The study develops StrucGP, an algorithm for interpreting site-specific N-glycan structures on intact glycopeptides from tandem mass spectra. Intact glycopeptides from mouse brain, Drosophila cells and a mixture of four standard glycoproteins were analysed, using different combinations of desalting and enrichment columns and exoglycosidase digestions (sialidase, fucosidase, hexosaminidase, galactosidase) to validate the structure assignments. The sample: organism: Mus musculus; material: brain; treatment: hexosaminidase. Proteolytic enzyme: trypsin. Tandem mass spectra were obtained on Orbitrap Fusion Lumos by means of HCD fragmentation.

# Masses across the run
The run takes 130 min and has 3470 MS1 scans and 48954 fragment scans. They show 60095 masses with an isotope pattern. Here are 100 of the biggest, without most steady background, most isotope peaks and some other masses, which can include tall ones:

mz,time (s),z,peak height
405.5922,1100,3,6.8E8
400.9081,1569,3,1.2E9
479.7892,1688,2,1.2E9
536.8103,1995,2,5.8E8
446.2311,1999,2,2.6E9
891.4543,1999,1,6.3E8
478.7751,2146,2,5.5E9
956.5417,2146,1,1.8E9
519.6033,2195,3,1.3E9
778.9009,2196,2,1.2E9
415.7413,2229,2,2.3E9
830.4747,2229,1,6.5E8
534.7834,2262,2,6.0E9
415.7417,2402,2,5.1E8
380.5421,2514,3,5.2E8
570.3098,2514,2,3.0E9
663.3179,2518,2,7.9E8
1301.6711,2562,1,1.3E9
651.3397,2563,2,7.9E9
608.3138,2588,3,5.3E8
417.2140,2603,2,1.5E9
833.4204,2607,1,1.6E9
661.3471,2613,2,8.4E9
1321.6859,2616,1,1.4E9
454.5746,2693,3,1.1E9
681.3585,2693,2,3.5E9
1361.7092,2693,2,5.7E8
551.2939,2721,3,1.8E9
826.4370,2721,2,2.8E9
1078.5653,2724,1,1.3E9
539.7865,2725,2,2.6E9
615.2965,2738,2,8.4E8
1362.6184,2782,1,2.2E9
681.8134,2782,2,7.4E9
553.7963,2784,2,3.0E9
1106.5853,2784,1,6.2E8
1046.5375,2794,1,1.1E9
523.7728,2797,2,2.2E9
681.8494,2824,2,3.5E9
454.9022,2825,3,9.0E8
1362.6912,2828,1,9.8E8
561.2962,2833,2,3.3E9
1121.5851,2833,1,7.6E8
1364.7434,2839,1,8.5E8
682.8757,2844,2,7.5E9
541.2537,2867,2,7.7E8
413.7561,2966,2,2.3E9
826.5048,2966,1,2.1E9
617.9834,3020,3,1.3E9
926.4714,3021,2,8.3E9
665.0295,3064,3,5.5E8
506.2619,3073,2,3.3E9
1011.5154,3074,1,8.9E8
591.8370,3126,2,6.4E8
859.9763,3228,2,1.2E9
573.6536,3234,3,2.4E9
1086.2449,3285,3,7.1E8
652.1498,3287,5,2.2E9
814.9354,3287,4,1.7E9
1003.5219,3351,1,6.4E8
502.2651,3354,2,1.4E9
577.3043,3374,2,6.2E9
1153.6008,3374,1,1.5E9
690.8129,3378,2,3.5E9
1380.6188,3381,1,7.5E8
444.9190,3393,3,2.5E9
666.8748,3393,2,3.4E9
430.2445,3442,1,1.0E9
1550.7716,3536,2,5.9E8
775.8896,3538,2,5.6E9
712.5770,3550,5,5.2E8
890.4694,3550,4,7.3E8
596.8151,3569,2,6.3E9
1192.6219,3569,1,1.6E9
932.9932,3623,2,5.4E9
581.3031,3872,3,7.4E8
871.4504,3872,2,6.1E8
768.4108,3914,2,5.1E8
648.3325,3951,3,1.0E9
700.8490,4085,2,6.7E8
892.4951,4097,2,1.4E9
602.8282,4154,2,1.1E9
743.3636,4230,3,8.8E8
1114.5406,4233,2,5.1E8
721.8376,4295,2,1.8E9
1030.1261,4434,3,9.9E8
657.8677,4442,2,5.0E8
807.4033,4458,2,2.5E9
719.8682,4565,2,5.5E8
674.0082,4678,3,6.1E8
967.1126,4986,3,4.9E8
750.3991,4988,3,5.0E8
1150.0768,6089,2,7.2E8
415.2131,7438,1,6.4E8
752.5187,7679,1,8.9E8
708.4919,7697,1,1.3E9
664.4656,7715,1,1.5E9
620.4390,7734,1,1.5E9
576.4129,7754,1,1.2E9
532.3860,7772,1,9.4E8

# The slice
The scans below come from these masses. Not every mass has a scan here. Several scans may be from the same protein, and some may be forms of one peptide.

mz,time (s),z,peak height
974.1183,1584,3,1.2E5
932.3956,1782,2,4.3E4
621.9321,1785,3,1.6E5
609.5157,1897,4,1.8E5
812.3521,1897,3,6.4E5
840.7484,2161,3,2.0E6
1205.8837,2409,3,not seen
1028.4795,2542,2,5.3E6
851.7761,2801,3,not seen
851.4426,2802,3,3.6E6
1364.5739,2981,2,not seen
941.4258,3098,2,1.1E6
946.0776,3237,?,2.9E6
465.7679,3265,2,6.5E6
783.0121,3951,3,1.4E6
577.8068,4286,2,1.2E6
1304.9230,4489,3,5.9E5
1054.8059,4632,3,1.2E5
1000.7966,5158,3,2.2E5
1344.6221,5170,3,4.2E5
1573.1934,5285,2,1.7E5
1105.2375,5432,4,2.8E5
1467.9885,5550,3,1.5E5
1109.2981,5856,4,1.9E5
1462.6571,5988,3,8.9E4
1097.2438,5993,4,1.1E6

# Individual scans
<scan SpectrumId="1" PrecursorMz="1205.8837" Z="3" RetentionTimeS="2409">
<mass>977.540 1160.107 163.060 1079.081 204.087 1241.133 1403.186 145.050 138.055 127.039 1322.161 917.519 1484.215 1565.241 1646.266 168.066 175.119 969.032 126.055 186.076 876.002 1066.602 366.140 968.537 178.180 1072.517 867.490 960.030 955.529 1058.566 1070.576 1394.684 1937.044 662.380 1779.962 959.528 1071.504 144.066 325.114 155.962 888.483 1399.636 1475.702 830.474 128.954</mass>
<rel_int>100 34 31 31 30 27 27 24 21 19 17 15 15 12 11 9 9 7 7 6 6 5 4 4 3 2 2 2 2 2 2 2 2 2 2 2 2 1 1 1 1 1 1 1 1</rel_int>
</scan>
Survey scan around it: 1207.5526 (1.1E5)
Identified fragments: ox HexNAc fragment at 138.055 | ox HexNAc fragment at 144.066 | ox HexNAc-2H2O at 168.066 | y1 at 175.119 | ox HexNAc-H2O at 186.076 | ox HexNAc at 204.087 | ox HexHexNAc at 366.140 | y12 2+ at 662.380 | Y0 2+ at 876.002 | Y1 2+ at 977.540 | y10 at 1066.602 | Y2 2+ at 1079.081 | Y3 2+ at 1160.107 | Y4 2+ at 1241.133 | Y5 2+ at 1322.161
Plausible peptides: {"LTN[Glycan:HexNAc2Hex9]VTRPTGVVTSLHR": "90%"}
Protein: Teneurin-2 (Tenm2, Q9WTS5)

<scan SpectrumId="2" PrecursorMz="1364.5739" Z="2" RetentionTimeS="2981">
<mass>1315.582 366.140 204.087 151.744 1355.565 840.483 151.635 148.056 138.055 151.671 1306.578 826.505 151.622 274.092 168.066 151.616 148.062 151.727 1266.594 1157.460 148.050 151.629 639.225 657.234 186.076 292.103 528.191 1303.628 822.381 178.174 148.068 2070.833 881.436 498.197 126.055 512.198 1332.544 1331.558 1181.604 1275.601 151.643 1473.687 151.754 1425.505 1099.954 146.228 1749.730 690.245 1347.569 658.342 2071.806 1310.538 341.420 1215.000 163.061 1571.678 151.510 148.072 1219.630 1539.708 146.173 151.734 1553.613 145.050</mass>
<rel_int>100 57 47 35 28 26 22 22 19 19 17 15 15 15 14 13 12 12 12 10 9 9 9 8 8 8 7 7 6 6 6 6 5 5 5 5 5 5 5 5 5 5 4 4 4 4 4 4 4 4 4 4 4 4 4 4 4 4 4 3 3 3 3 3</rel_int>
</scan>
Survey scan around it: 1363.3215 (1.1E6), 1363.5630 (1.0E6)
Identified fragments: y4 at 498.197 | b6 at 658.342 | y7 at 822.381 | b9-H3PO4 at 881.436 | y19 2+ at 1099.954 | y10 at 1157.460 | y21 2+ at 1215.000 | b12 at 1303.628 | parent-H3PO4 2+ at 1315.582 | parent-H2O 2+ at 1355.565 | y12 at 1425.505 | b14-H3PO4 at 1473.687 | y13 at 1553.613 | b14 at 1571.678 | y15 at 1749.730
Plausible peptides: {"DIATEKPGS[Phospho]PVKST[Phospho]PAS[Phospho]PVQSPS[Phospho]K": "35%", "DIATEKPGS[Phospho]PVKST[Phospho]PAS[Phospho]PVQS[Phospho]PSK": "20%", "DIATEKPGS[Phospho]PVKS[Phospho]TPAS[Phospho]PVQSPS[Phospho]K": "20%", "DIATEKPGS[Phospho]PVKS[Phospho]TPAS[Phospho]PVQS[Phospho]PSK": "10%"}
Localization is not certain.
Protein: Beta-adducin (Add2, Q9QYB8)

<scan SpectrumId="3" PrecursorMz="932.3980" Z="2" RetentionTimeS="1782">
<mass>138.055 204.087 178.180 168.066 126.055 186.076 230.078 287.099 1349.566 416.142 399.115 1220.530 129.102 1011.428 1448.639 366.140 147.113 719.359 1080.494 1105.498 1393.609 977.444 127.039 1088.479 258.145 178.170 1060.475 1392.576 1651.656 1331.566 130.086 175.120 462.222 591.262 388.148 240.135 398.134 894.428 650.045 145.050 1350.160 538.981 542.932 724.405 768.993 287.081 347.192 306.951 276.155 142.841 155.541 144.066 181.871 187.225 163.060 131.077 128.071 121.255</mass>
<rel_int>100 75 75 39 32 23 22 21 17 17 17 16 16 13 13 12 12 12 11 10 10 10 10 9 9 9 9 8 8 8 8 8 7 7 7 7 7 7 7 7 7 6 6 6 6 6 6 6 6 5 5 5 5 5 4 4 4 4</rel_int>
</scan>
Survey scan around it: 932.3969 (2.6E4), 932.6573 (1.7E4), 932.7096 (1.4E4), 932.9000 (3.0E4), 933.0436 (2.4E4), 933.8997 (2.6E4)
Identified fragments: y1-H2O at 129.102 | y1-NH3 at 130.086 | y1 at 147.113 | b2 at 230.078 | y2-H2O at 258.145 | y2 at 276.155 | b3 at 287.099 | y3 at 347.192 | a4 at 388.148 | b4-H2O at 398.134 | b4-NH3 at 399.115 | b4 at 416.142 | y4 at 462.222 | y5 at 591.262 | y6 at 719.359 | y8 at 977.444 | y9-NH3 at 1088.479 | y9 at 1105.498 | y10 at 1220.530 | y11-H2O at 1331.566 | y11 at 1349.566 | y12 at 1448.639
Plausible peptides: {"DNGEVEDQEEKEDAEK": "99%"}
Protein: SRSF protein kinase 2 (Srpk2, O54781)

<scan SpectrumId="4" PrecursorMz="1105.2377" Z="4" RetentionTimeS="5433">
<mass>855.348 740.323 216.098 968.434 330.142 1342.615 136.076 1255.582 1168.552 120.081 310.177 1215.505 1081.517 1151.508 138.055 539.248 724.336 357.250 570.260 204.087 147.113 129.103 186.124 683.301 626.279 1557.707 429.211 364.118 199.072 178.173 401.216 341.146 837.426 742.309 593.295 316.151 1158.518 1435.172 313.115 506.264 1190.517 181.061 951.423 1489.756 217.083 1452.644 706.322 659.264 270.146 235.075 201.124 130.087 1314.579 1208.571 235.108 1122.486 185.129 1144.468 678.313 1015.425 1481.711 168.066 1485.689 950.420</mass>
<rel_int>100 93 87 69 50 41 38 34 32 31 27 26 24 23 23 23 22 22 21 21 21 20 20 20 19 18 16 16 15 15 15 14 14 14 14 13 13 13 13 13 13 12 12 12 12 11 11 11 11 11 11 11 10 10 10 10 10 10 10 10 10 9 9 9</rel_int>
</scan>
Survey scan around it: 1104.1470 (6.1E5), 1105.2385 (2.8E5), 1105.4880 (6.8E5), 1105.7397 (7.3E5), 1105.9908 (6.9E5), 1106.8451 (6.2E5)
Identified fragments: Imm-F at 120.081 | y1-H2O at 129.103 | y1-NH3 at 130.087 | Imm-Y at 136.076 | y1 at 147.113 | b2-NH3 at 199.072 | b2 at 216.098 | b3-NH3 at 313.115 | int SEV at 316.151 | b3 at 330.142 | int PEN at 341.146 | int SM[Oxidation]E at 364.118 | a4 at 401.216 | b4 at 429.211 | y4-CH4SO at 506.264 | y4 at 570.260 | y6-CH4SO at 678.313 | y6 at 742.309 | y8-CH4SO at 951.423 | y8 at 1015.425 | y9 at 1144.468 | b21-H2O 2+ at 1151.508 | y21-CH4SO 2+ at 1158.518 | y21 2+ at 1190.517 | y10 at 1215.505 | y11 at 1314.579
Plausible peptides: {"SQNVSM[Oxidation]ESEVYDTPENIVHGSGSQLFDHVAEC[Carbamidomethyl]LGDFM[Oxidation]EK": "90%"}
Protein: Hexokinase-1 (Hk1, P17710)
Likely interfering peptide: LAYSSAMLSSAESSLDFSQSSSLLNGGSGGDYK, 3+, precursor 1106.18. Ions: b2 at 185.129 | y2 at 310.177 | y5 at 539.248 | b6 at 593.295 | y6 at 626.279 | y7 at 683.301 | b7 at 724.336 | y8 at 740.323

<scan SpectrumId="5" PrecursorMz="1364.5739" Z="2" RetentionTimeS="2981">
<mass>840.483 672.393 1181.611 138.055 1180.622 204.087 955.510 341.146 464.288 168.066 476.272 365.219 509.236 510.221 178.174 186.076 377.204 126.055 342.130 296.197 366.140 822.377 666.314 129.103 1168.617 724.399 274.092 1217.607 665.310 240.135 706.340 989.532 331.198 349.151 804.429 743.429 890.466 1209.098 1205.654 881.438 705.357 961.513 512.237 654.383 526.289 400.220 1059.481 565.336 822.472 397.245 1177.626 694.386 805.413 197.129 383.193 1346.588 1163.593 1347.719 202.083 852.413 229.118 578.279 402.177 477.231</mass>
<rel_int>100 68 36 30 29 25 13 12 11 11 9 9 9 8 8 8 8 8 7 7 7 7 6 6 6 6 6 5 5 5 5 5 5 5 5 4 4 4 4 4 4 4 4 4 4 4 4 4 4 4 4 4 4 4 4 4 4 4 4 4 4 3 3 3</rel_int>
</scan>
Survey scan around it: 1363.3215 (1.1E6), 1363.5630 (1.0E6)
Identified fragments: y1-H2O at 129.103 | b2 at 229.118 | y3 at 331.198 | b4-H2O at 383.193 | y4-H3PO4 at 400.220 | b5-H2O at 512.237 | y7-H3PO4 at 724.399 | y7 at 822.377 | b9-H3PO4 at 881.438 | y10-H3PO4 at 1059.481 | b12-H3PO4 at 1205.654
Plausible peptides: {"DIATEKPGS[Phospho]PVKST[Phospho]PAS[Phospho]PVQS[Phospho]PSK": "35%", "DIATEKPGS[Phospho]PVKS[Phospho]TPAS[Phospho]PVQS[Phospho]PSK": "25%", "DIAT[Phospho]EKPGSPVKST[Phospho]PAS[Phospho]PVQS[Phospho]PSK": "5%", "DIATEKPGSPVKS[Phospho]T[Phospho]PAS[Phospho]PVQS[Phospho]PSK": "5%"}
Localization is not certain.
Protein: Beta-adducin (Add2, Q9QYB8), if the peptide is right

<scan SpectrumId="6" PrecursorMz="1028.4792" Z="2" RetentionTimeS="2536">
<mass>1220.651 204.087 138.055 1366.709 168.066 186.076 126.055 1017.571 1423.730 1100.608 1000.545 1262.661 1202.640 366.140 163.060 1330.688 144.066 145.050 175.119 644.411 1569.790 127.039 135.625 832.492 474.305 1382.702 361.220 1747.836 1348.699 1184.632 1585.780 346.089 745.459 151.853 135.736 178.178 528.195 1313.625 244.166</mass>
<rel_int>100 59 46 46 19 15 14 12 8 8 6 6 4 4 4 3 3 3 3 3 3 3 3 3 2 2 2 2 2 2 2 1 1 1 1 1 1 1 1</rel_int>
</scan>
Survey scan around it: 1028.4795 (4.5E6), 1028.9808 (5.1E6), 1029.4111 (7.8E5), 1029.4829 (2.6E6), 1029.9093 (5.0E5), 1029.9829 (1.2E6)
Identified fragments: ox HexNAc fragment at 138.055 | ox HexNAc fragment at 144.066 | ox HexNAc-2H2O at 168.066 | y1 at 175.119 | ox HexNAc-H2O at 186.076 | ox HexNAc at 204.087 | y3 at 361.220 | ox HexHexNAc at 366.140 | y4 at 474.305 | ox Hex2HexNAc at 528.195 | y6 at 644.411 | y7 at 745.459 | y8 at 832.492 | Y0 at 1017.571 | Y1 at 1220.651 | Y1+Fuc at 1366.709 | Y2 at 1423.730 | Y2+Fuc at 1569.790 | Y3 at 1585.780 | Y4 at 1747.836
Plausible peptides: {"AN[Glycan:HexNAc2Hex3Fuc1]STGILSVR": "90%"}
Protein: Contactin-2 (Cntn2, Q61330)

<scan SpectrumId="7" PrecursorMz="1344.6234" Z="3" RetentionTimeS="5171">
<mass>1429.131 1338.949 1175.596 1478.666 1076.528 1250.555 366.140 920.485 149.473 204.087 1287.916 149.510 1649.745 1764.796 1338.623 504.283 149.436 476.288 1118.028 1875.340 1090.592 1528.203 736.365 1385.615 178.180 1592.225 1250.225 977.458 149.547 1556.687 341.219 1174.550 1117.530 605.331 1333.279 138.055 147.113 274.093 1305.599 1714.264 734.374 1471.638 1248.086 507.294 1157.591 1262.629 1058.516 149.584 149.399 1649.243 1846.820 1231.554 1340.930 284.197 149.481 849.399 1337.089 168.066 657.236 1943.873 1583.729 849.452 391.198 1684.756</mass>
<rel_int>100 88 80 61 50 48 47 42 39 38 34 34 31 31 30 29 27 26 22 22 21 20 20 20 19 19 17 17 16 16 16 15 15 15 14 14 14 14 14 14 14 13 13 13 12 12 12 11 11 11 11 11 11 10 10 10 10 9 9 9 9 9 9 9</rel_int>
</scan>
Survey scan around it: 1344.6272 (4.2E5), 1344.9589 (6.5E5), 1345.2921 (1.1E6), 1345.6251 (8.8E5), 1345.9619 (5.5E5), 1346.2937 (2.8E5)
Identified fragments: y1 at 147.113 | y6 at 605.331 | y23-H2O 2+ at 1117.530 | y23-H2O 2+ M+1 at 1118.028 | y12-H2O at 1157.591 | y24-NH3 2+ at 1174.550 | y12 at 1175.596 | y25-NH3 2+ at 1248.086 | y13 at 1262.629 | parent-H2O 3+ at 1338.623 | parent-NH3 3+ at 1338.949 | b27 2+ at 1385.615 | b28 2+ at 1429.131 | b31 2+ at 1556.687 | y32-NH3 2+ at 1583.729 | y32 2+ at 1592.225 | b34 2+ at 1714.264 | y39-NH3 2+ at 1943.873
Plausible peptides: {"QSPHMNGPSSEPEAAFLSGMAKDLDDGSASPDSLQATASK": "60%"}
Protein: non-specific serine/threonine protein kinase (WNK1, A0A8V0YF83, Gallus gallus), if the peptide is right

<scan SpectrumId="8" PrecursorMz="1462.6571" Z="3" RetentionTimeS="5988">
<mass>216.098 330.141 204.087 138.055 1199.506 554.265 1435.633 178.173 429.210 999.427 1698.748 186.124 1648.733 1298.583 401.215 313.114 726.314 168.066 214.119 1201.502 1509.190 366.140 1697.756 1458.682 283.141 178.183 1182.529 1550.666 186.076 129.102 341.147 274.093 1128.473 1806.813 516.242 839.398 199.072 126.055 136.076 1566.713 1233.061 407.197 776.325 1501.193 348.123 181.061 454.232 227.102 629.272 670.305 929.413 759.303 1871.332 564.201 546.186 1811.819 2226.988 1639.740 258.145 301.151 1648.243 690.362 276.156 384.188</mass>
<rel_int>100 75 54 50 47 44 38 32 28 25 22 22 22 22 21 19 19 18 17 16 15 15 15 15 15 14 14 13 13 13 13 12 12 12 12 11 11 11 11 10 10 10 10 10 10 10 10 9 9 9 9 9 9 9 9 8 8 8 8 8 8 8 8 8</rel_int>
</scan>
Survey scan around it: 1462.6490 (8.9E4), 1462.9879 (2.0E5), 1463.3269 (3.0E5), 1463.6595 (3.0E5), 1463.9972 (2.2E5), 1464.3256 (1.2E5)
Relative to scan 4, this peptide measures about 31.97 Da lighter. The peaks in common include that scan's b2, b3 and b4.
Identified fragments: y1-H2O at 129.102 | Imm-Y at 136.076 | int NV-CO at 186.124 | b2-NH3 at 199.072 | int NV at 214.119 | b2 at 216.098 | int PE at 227.102 | y2-H2O at 258.145 | y2 at 276.156 | int NVS-H2O at 283.141 | int NVS at 301.151 | b3-NH3 at 313.114 | b3 at 330.141 | int PEN at 341.147 | int SME at 348.123 | a4 at 401.215 | y3 at 407.197 | b4 at 429.210 | int PENI at 454.232 | b5 at 516.242 | y4 at 554.265 | b6-H2O at 629.272 | int PENIVH at 690.362 | y6 at 726.314 | b7-NH3 at 759.303 | b7 at 776.325 | y7 at 839.398 | y8 at 999.427 | y9 at 1128.473 | y21 2+ at 1182.529 | y10 at 1199.506 | y11 at 1298.583 | y12 at 1435.633 | y26 2+ at 1458.682 | y27 2+ at 1509.190 | y13 at 1550.666 | y28 2+ at 1566.713 | y29-NH3 2+ at 1639.740 | y29 2+ at 1648.243 | y29 2+ M+1 at 1648.733 | y20 at 2226.988
Plausible peptides: {"SQNVSMESEVYDTPENIVHGSGSQLFDHVAEC[Carbamidomethyl]LGDFMEK": "99%"}
Protein: Hexokinase-1 (Hk1, P17710)

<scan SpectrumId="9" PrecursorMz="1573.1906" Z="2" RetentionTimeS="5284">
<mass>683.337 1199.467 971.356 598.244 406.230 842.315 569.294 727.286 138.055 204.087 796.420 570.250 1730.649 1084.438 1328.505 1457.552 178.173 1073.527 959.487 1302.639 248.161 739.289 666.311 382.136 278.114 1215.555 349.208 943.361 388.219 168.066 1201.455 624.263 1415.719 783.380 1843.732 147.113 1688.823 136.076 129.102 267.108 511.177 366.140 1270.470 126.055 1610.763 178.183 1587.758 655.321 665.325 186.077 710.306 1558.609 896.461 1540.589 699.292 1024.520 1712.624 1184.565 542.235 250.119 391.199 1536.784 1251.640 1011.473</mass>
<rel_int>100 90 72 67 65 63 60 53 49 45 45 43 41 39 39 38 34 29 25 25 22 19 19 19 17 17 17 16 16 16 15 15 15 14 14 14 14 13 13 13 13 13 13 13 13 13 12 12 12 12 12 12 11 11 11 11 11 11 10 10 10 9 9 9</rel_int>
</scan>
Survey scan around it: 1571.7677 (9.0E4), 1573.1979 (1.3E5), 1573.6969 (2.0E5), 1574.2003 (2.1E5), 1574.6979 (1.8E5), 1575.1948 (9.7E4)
Identified fragments: y1-H2O at 129.102 | Imm-Y at 136.076 | y1 at 147.113 | y2 at 248.161 | int NY-CO at 250.119 | int HE at 267.108 | int NY at 278.114 | y3 at 349.208 | int HED at 382.136 | y4-H2O at 388.219 | int NYI at 391.199 | y4 at 406.230 | int HEDE at 511.177 | y5 at 569.294 | a5 at 570.250 | b5 at 598.244 | y6-H2O at 665.325 | y6-NH3 at 666.311 | y6 at 683.337 | a6 at 699.292 | b6 at 727.286 | y7 at 796.420 | b7 at 842.315 | a8 at 943.361 | y8 at 959.487 | b8 at 971.356 | y9 at 1073.527 | b9 at 1084.438 | y10-NH3 at 1184.565 | b10 at 1199.467 | y11 at 1302.639 | b11 at 1328.505 | y12 at 1415.719 | b12 at 1457.552 | b13-H2O at 1540.589 | b13 at 1558.609 | y14 at 1587.758 | y15 at 1688.823 | b15-H2O at 1712.624 | b15 at 1730.649 | b16 at 1843.732
Plausible peptides: {"C[Pyro-carbamidomethyl]GFIHEDELDEETGDITQNYINYGTTK": "70%"}
Protein: Vesicular glutamate transporter 2 (Slc17a6, Q8BLE7), if the peptide is right

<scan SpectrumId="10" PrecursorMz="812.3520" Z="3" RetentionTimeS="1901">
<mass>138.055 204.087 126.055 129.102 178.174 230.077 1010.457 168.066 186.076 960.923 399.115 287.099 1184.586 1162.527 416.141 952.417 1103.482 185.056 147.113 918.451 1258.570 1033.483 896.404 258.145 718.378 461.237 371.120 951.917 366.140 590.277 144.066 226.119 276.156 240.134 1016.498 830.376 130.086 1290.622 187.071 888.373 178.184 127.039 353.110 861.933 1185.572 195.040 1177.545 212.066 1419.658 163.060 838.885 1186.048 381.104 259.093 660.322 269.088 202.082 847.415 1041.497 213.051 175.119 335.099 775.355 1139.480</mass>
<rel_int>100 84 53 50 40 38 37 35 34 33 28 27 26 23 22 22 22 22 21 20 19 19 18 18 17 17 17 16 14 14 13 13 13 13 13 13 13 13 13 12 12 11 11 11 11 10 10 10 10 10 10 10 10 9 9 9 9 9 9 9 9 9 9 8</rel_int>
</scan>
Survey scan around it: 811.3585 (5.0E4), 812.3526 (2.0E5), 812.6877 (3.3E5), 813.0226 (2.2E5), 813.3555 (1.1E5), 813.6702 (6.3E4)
Relative to scan 3, this peptide measures about 571.25 Da heavier. The peaks in common include scan 3's b2, b3, b4, y1 and y2. Shifted by that mass: that scan's y3 to 918.451 (y8 here), y4 to 1033.483 (y9 here), y5 to 1162.527 (y10 here), y6 to 1290.622 (y11 here).
Identified fragments: y1-H2O at 129.102 | y1-NH3 at 130.086 | y1 at 147.113 | int GE at 187.071 | a2 at 202.082 | b2-H2O at 212.066 | b2-NH3 at 213.051 | b2 at 230.077 | y2-H2O at 258.145 | int EE at 259.093 | b3-H2O at 269.088 | y2 at 276.156 | b3 at 287.099 | b4-NH3 at 399.115 | b4 at 416.141 | y4 at 461.237 | y5 at 590.277 | y6 at 718.378 | y14 2+ at 838.885 | y7 at 847.415 | y15 2+ at 896.404 | y8 at 918.451 | y16-H2O 2+ at 951.917 | y16-NH3 2+ at 952.417 | y16 2+ at 960.923 | y17 2+ at 1010.457 | y9 at 1033.483 | y19 2+ at 1103.482 | y10 at 1162.527 | y11 at 1290.622 | y12 at 1419.658
Plausible peptides: {"DNGEVEDQEEKEDAEKENAEK": "99%"}
Protein: SRSF protein kinase 2 (Srpk2, O54781)

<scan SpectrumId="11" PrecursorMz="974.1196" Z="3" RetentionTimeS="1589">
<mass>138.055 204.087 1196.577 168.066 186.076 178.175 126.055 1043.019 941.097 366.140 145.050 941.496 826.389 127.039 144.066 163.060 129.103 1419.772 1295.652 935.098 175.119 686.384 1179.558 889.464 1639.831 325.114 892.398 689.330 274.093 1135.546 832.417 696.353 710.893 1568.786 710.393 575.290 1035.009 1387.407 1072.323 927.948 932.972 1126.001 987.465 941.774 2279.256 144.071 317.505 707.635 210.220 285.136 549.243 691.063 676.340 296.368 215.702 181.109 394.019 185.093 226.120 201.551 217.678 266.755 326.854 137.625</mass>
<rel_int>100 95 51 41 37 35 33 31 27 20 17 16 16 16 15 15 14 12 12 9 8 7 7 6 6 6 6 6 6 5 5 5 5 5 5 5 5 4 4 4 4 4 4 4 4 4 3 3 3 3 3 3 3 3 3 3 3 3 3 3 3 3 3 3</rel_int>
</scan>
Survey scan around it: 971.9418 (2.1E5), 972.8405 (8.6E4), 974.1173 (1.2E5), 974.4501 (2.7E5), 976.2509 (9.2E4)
Identified fragments: ox HexNAc fragment at 138.055 | ox HexNAc fragment at 144.066 | ox HexNAc-2H2O at 168.066 | y1 at 175.119 | int PS at 185.093 | ox HexNAc-H2O at 186.076 | ox HexNAc at 204.087 | b2-NH3 at 226.120 | ox HexHexNAc at 366.140 | y5 at 575.290 | b7 at 686.384 | y6 at 689.330 | y7 at 826.389 | Y0 2+ at 941.496 | Y1 2+ at 1043.019 | y11-NH3 at 1179.558 | y11 at 1196.577 | y12 at 1295.652 | y15 at 1568.786 | y16 at 1639.831
Plausible peptides: {"KNASSVVPSSVHNSANQR with an N-glycan of about 1038 Da, composition not settled": "90%"}
Protein: V-set and transmembrane domain-containing protein 2A (Vstm2a, Q8R0A6)

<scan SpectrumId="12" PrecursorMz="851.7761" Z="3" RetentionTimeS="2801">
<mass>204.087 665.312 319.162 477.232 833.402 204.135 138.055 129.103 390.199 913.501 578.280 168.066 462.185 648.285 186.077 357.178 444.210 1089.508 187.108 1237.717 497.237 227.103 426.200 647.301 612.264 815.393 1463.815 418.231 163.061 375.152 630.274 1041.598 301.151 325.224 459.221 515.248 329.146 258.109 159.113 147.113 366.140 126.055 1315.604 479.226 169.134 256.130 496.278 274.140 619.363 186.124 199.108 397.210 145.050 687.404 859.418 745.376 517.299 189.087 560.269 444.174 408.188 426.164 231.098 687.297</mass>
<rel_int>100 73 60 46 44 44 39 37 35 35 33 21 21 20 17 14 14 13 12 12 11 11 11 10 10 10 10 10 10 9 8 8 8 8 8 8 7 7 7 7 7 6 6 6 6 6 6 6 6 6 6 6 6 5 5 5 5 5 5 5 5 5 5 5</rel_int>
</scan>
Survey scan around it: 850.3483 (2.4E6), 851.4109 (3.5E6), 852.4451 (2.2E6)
Identified fragments: y1-H2O at 129.103 | y1 at 147.113 | y2-H2O at 186.124 | y2-NH3 at 187.108 | y2 at 204.135 | y3-H2O at 301.151 | y3 at 319.162 | int PVK at 325.224 | int PEGL at 397.210 | y4 at 418.231 | int PEGLV at 496.278 | y5 at 517.299 | y12 2+ at 619.363 | y7 at 687.404 | b7 at 745.376 | b8 at 859.418 | y9 at 913.501 | y10 at 1041.598 | b10 at 1089.508 | y12 at 1237.717 | b12 at 1315.604 | y14 at 1463.815
Plausible peptides: {"KTEVSEANTEPEPVKPEGLVVN[Deamidated]GK picked at isotope +1": "90%"}
Protein: Beta-adducin (Add2, Q9QYB8)

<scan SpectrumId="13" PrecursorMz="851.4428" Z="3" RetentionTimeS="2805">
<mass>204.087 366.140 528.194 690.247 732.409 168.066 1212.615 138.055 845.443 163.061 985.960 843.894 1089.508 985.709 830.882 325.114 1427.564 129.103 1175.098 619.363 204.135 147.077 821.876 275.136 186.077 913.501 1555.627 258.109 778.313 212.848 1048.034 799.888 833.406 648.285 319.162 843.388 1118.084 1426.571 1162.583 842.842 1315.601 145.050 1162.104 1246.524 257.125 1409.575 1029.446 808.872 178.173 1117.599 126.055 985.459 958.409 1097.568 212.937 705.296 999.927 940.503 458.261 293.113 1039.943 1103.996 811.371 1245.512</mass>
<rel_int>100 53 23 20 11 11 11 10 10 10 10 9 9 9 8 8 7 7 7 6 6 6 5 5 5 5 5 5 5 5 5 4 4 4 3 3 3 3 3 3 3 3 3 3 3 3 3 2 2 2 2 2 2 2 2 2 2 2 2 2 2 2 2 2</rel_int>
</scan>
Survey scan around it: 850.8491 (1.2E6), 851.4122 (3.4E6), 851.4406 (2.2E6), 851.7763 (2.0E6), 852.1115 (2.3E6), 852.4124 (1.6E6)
Identified fragments: y1-H2O at 129.103 | y2 at 204.135 | y3 at 319.162 | b4 at 458.261 | y12 2+ at 619.363 | y14 2+ at 732.409 | parent-H2O 3+ at 845.443 | y9 at 913.501 | y20 2+ at 1048.034 | b10 at 1089.508 | y21 2+ at 1097.568 | b22 2+ at 1175.098 | y23 2+ at 1212.615 | b12 at 1315.601
Plausible peptides: {"KTEVSEANTEPEPVKPEGLVVN[Deamidated]GK": "90%"}
Protein: Beta-adducin (Add2, Q9QYB8)

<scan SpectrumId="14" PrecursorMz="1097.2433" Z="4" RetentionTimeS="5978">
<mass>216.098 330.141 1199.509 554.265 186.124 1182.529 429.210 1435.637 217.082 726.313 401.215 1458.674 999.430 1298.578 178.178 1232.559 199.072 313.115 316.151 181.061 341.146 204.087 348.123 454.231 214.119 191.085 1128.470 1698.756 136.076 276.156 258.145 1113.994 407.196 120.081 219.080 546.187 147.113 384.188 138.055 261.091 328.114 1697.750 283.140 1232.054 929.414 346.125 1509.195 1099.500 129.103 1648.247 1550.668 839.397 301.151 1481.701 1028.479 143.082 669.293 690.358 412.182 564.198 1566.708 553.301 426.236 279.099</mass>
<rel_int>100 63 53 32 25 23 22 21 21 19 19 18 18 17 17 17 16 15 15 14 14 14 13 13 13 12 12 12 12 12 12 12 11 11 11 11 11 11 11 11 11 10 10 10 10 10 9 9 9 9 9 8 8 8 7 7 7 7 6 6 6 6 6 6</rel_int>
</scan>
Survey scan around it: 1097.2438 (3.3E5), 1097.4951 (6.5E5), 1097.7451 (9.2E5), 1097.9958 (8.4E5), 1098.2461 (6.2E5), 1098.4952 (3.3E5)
Same neutral mass as scan 8, at another charge and at about the same time. Recurring here: that scan's y11, y12, y13, y21 2+, y26 2+, y27 2+, y28 2+ and y29 2+.
Identified fragments: Imm-F at 120.081 | y1-H2O at 129.103 | Imm-Y at 136.076 | y1 at 147.113 | int NV-CO at 186.124 | int SM-CO at 191.085 | b2-NH3 at 199.072 | int NV at 214.119 | b2 at 216.098 | int ES at 217.082 | int SM at 219.080 | y2-H2O at 258.145 | int ME at 261.091 | y2 at 276.156 | int YD at 279.099 | int NVS-H2O at 283.140 | int NVS at 301.151 | b3-NH3 at 313.115 | int SEV at 316.151 | int ESE-H2O at 328.114 | b3 at 330.141 | int PEN at 341.146 | int ESE at 346.125 | int SME at 348.123 | a4 at 401.215 | y3 at 407.196 | b4-NH3 at 412.182 | b4 at 429.210 | int PENI at 454.231 | int PENIV at 553.301 | y4 at 554.265 | y5 at 669.293 | int PENIVH at 690.358 | y6 at 726.313 | y7 at 839.397 | y8 at 999.430 | y20 2+ at 1113.994 | y9 at 1128.470 | y21 2+ at 1182.529 | y10 at 1199.509 | y22 2+ at 1232.054 | y22 2+ M+1 at 1232.559 | y11 at 1298.578 | y12 at 1435.637 | y26 2+ at 1458.674 | y27 2+ at 1509.195 | y13 at 1550.668 | y28 2+ at 1566.708 | y29 2+ at 1648.247
Plausible peptides: {"SQNVSMESEVYDTPENIVHGSGSQLFDHVAEC[Carbamidomethyl]LGDFMEK": "99%"}
Protein: Hexokinase-1 (Hk1, P17710)

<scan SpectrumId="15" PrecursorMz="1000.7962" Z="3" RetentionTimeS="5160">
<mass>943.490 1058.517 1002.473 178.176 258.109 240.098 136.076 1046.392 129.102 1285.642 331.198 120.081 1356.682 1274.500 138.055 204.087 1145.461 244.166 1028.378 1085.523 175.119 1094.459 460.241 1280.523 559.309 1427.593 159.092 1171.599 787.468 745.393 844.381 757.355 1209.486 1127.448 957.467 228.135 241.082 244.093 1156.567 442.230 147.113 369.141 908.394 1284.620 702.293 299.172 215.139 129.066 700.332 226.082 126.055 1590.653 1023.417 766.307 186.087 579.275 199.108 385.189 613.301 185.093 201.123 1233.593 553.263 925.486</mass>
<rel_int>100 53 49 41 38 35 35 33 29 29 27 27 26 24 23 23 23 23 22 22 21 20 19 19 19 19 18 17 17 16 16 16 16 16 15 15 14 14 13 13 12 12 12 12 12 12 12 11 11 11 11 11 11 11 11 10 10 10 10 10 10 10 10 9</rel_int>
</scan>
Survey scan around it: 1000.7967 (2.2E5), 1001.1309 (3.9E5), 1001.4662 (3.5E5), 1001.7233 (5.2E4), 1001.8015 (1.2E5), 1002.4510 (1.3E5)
Identified fragments: y1-H2O at 129.102 | y1 at 147.113 | Imm-W at 159.092 | int SP at 185.093 | int NA at 186.087 | int PT at 199.108 | b2-H2O at 226.082 | int NL at 228.135 | int EQ-H2O at 240.098 | b2 at 244.093 | y2 at 244.166 | int EQ at 258.109 | int LAN at 299.172 | y3 at 331.198 | int PTW at 385.189 | y4-H2O at 442.230 | y4 at 460.241 | y5 at 559.309 | int PTWVE at 613.301 | int PTWVES at 700.332 | y6 at 745.393 | b13 2+ at 766.307 | y8-H2O at 925.486 | y8 at 943.490 | b9-H2O at 1028.378 | b9 at 1046.392 | y9 at 1058.517 | b10-H2O at 1127.448 | b10 at 1145.461 | y10 at 1171.599 | b11 at 1274.500 | y11 at 1285.642 | y12 at 1356.682
Plausible peptides: {"ENAEKDEDDVEQELANLDPTWVESPK": "99%"}
Protein: SRSF protein kinase 2 (Srpk2, O54781)
Likely interfering peptide: RQDLEDSLQAQQYFADANEAESWMR, 3+, precursor 1001.12. Ions: y1 at 175.119 | y4 at 579.275 | b7 at 844.381 | y7 at 908.394 | b8 at 957.467 | b9 at 1085.523 | b10 at 1156.567 | b11 at 1284.620

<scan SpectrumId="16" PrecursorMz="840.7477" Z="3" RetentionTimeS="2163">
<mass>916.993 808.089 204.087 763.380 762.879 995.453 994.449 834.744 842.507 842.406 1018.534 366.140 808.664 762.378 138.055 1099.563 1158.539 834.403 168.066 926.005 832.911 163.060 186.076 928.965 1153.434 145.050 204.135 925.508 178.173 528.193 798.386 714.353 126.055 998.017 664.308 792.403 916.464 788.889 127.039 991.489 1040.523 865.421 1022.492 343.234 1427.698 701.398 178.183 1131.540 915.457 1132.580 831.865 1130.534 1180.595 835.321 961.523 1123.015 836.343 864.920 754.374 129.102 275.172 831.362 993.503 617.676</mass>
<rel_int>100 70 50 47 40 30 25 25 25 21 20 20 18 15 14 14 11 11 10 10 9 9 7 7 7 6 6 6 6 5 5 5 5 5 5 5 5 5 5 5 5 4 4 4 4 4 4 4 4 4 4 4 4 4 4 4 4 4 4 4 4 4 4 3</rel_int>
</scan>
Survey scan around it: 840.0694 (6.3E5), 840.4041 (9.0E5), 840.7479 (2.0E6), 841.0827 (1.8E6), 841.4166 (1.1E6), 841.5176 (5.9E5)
Identified fragments: y1-H2O at 129.102 | y3 at 343.234 | y6 at 664.308 | b12 2+ at 714.353 | y7 at 792.403 | parent-H3PO4 3+ at 808.089 | parent-H2O 3+ at 834.744 | b15 2+ at 864.920 | b15 2+ M+1 at 865.421 | b16 2+ at 928.965 | y9 at 1022.492 | b19-H3PO4 2+ at 1040.523 | b12 at 1427.698
Plausible peptides: {"KLEQEQEGEKDIATEKPGS[Phospho]PVK": "45%"}
Protein: Beta-adducin (Add2, Q9QYB8), if the peptide is right

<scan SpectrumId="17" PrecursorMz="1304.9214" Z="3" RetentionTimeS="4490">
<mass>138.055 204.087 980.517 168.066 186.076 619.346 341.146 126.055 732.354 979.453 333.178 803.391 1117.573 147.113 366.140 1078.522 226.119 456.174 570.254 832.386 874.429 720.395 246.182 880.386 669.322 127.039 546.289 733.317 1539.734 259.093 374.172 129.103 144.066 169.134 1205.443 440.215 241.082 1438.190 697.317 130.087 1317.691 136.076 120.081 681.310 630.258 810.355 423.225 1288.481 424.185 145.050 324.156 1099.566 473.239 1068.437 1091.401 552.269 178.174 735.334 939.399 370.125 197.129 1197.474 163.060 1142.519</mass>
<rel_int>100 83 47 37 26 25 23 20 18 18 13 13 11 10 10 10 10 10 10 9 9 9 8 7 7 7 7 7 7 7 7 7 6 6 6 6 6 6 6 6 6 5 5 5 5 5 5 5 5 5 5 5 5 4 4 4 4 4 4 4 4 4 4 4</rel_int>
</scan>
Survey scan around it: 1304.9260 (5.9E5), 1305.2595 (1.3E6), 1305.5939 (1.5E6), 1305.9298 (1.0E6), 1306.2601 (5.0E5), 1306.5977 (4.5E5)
Identified fragments: -
Plausible peptides: unassigned

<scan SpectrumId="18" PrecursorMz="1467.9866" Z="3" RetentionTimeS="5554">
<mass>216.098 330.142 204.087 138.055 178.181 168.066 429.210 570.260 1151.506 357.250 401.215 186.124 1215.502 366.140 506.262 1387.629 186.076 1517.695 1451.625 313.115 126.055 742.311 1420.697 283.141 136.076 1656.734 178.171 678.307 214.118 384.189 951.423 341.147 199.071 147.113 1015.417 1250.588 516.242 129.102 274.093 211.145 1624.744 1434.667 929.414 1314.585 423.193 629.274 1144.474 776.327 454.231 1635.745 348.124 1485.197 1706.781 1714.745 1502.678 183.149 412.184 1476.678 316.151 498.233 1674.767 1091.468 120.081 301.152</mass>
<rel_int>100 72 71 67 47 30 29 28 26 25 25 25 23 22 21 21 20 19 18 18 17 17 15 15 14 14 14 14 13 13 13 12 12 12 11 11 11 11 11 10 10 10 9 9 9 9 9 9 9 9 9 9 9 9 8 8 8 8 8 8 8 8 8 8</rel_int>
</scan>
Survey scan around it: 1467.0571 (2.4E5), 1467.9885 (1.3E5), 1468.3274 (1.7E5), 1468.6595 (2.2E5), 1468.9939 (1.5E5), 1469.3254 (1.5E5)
Against scan 4, the neutral mass is about 15.98 Da lighter. The peaks in common include that scan's b4, y1, y4, y6, y8, y9, y10 and y11.
Identified fragments: Imm-F at 120.081 | y1-H2O at 129.102 | Imm-Y at 136.076 | y1 at 147.113 | b2-NH3 at 199.071 | b2 at 216.098 | int NVS-H2O at 283.141 | int NVS at 301.152 | b3-NH3 at 313.115 | int SEV at 316.151 | b3 at 330.142 | int PEN at 341.147 | int SME at 348.124 | a4 at 401.215 | b4-NH3 at 412.184 | y3 at 423.193 | b4 at 429.210 | int PENI at 454.231 | b5-H2O at 498.233 | y4-CH4SO at 506.262 | b5 at 516.242 | y4 at 570.260 | b6-H2O at 629.274 | y6-CH4SO at 678.307 | y6 at 742.311 | b7 at 776.327 | y8-CH4SO at 951.423 | y8 at 1015.417 | b10 at 1091.468 | y9 at 1144.474 | y10-CH4SO at 1151.506 | y10 at 1215.502 | y11 at 1314.585 | y12-CH4SO at 1387.629 | y12 at 1451.625
Plausible peptides: {"SQNVSMESEVYDTPENIVHGSGSQLFDHVAEC[Carbamidomethyl]LGDFM[Oxidation]EK": "90%"}
Protein: Hexokinase-1 (Hk1, P17710)

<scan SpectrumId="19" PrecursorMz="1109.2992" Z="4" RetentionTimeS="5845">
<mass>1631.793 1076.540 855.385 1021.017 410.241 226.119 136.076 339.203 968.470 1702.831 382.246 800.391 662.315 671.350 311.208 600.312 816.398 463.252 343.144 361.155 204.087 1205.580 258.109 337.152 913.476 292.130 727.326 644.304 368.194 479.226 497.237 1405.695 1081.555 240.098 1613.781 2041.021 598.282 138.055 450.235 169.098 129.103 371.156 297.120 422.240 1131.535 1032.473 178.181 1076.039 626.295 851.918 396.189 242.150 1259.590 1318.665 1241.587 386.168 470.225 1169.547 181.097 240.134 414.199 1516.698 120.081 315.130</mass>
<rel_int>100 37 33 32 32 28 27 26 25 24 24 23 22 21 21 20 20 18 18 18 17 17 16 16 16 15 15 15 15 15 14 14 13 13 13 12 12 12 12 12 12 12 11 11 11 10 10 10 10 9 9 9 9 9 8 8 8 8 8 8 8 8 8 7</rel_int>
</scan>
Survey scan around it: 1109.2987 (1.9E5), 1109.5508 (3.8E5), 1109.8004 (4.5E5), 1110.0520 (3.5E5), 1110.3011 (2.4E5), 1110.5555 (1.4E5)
Identified fragments: Imm-F at 120.081 | y1-H2O at 129.103 | Imm-Y at 136.076 | int PA at 169.098 | int QP at 226.119 | b2-H2O at 240.098 | int QL at 242.150 | b2 at 258.109 | int YQ at 292.130 | b3-H2O at 297.120 | b3 at 315.130 | int PAGL at 339.203 | int IC[Carbamidomethyl]S-H2O at 343.144 | int IC[Carbamidomethyl]S at 361.155 | int PSGE at 371.156 | int QEQ at 386.168 | b4-H2O at 396.189 | int PAGLA at 410.241 | b4 at 414.199 | y5 at 463.252 | int PSGEV at 470.225 | b5-H2O at 497.237 | int PSGEVQ at 598.282 | y6 at 600.312 | b6-H2O at 644.304 | b6 at 662.315 | y7 at 671.350 | y8 at 800.391 | y15 2+ at 816.398 | y16 2+ at 851.918 | y9 at 913.476 | y20 2+ at 1021.017 | b10 at 1032.473 | y21-H2O 2+ at 1076.039 | y10 at 1076.540 | b11 at 1131.535 | y11 at 1205.580 | b12-H2O at 1241.587 | b12 at 1259.590 | y12 at 1318.665 | y13 at 1405.695 | b14 at 1516.698 | y15-H2O at 1613.781 | y15 at 1631.793 | y16 at 1702.831 | y20 at 2041.021
Plausible peptides: {"EQGVTFPSGEVQEQLIC[Carbamidomethyl]SLYQPAGLAPESLEYIEAHGTGTK": "90%"}

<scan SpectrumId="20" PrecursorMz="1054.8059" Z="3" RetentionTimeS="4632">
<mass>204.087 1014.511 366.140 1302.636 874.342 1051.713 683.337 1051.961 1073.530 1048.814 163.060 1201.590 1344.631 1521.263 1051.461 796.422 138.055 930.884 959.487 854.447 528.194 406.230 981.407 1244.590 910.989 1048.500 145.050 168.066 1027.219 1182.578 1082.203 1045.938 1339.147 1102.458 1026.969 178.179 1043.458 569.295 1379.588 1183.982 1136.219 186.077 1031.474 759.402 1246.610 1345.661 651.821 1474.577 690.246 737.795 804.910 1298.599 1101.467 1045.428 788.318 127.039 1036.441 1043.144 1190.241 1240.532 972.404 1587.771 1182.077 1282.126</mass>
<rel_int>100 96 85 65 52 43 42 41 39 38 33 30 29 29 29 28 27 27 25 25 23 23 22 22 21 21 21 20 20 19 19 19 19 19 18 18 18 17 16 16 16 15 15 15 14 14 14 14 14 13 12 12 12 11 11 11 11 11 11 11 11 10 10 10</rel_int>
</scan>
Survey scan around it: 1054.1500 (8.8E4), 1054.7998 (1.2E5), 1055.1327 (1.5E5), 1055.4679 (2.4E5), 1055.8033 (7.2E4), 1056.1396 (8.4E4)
Identified fragments: y4 at 406.230 | y5 at 569.295 | y11 2+ at 651.821 | y6 at 683.337 | b12 2+ at 737.795 | b13 2+ at 788.318 | y7 at 796.422 | b15 2+ at 874.342 | b16 2+ at 930.884 | y8 at 959.487 | b17-H2O 2+ at 972.404 | b17 2+ at 981.407 | y18 2+ at 1031.474 | b18-H2O 2+ at 1036.441 | y9 at 1073.530 | b9 at 1101.467 | b19 2+ at 1102.458 | b20 2+ at 1183.982 | y10 at 1201.590 | b21 2+ at 1240.532 | y11 at 1302.636 | b12 at 1474.577 | y14 at 1587.771
Plausible peptides: {"C[Carbamidomethyl]GFIHEDELDEETGDITQNYINYGTTK": "90%"}
Protein: Vesicular glutamate transporter 2 (Slc17a6, Q8BLE7)

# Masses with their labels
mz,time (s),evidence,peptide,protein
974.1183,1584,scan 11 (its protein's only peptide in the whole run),KNASSVVPSSVHNSANQR plus an N-glycan near 1038 Da; its composition is open,Vstm2a (rests on one peptide)
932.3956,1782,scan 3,DNGEVEDQEEKEDAEK,Srpk2
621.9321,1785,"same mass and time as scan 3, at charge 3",DNGEVEDQEEKEDAEK,Srpk2
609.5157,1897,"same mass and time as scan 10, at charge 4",DNGEVEDQEEKEDAEKENAEK,Srpk2
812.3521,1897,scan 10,DNGEVEDQEEKEDAEKENAEK,Srpk2
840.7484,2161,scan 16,KLEQEQEGEKDIATEKPGS[Phospho]PVK (only a guess),"Add2, if the peptide is right"
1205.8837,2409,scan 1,LTN[Glycan:HexNAc2Hex9]VTRPTGVVTSLHR,Tenm2
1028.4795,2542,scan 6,AN[Glycan:HexNAc2Hex3Fuc1]STGILSVR,Cntn2
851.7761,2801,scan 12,KTEVSEANTEPEPVKPEGLVVN[Deamidated]GK picked at isotope +1,Add2
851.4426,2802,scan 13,KTEVSEANTEPEPVKPEGLVVN[Deamidated]GK,Add2
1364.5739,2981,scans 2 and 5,DIATEKPGS[Phospho]PVKST[Phospho]PAS[Phospho]PVQSPS[Phospho]K (site uncertain),Add2
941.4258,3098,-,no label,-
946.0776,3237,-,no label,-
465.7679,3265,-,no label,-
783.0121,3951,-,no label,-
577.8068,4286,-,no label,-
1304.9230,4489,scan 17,no label,-
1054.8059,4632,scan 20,C[Carbamidomethyl]GFIHEDELDEETGDITQNYINYGTTK,Slc17a6
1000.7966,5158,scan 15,ENAEKDEDDVEQELANLDPTWVESPK,Srpk2
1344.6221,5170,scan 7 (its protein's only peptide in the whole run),QSPHMNGPSSEPEAAFLSGMAKDLDDGSASPDSLQATASK (uncertain),"WNK1, if the peptide is right (rests on one peptide)"
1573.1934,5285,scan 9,C[Pyro-carbamidomethyl]GFIHEDELDEETGDITQNYINYGTTK (uncertain),"Slc17a6, if the peptide is right"
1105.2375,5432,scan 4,SQNVSM[Oxidation]ESEVYDTPENIVHGSGSQLFDHVAEC[Carbamidomethyl]LGDFM[Oxidation]EK,Hk1
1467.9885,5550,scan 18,SQNVSMESEVYDTPENIVHGSGSQLFDHVAEC[Carbamidomethyl]LGDFM[Oxidation]EK,Hk1
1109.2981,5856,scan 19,EQGVTFPSGEVQEQLIC[Carbamidomethyl]SLYQPAGLAPESLEYIEAHGTGTK,-
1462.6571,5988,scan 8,SQNVSMESEVYDTPENIVHGSGSQLFDHVAEC[Carbamidomethyl]LGDFMEK,Hk1
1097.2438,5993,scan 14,SQNVSMESEVYDTPENIVHGSGSQLFDHVAEC[Carbamidomethyl]LGDFMEK,Hk1

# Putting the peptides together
- Scans 2, 12 and 13: 2 peptides of Beta-adducin (Add2, Q9QYB8). These scans cover residues 586-609 and 628-651 of its 725 residues. Scans 5 and 16 may belong here too.
- Scans 3, 10 and 15: 3 peptides of SRSF protein kinase 2 (Srpk2, O54781). These scans cover residues 339-380 of its 681 residues.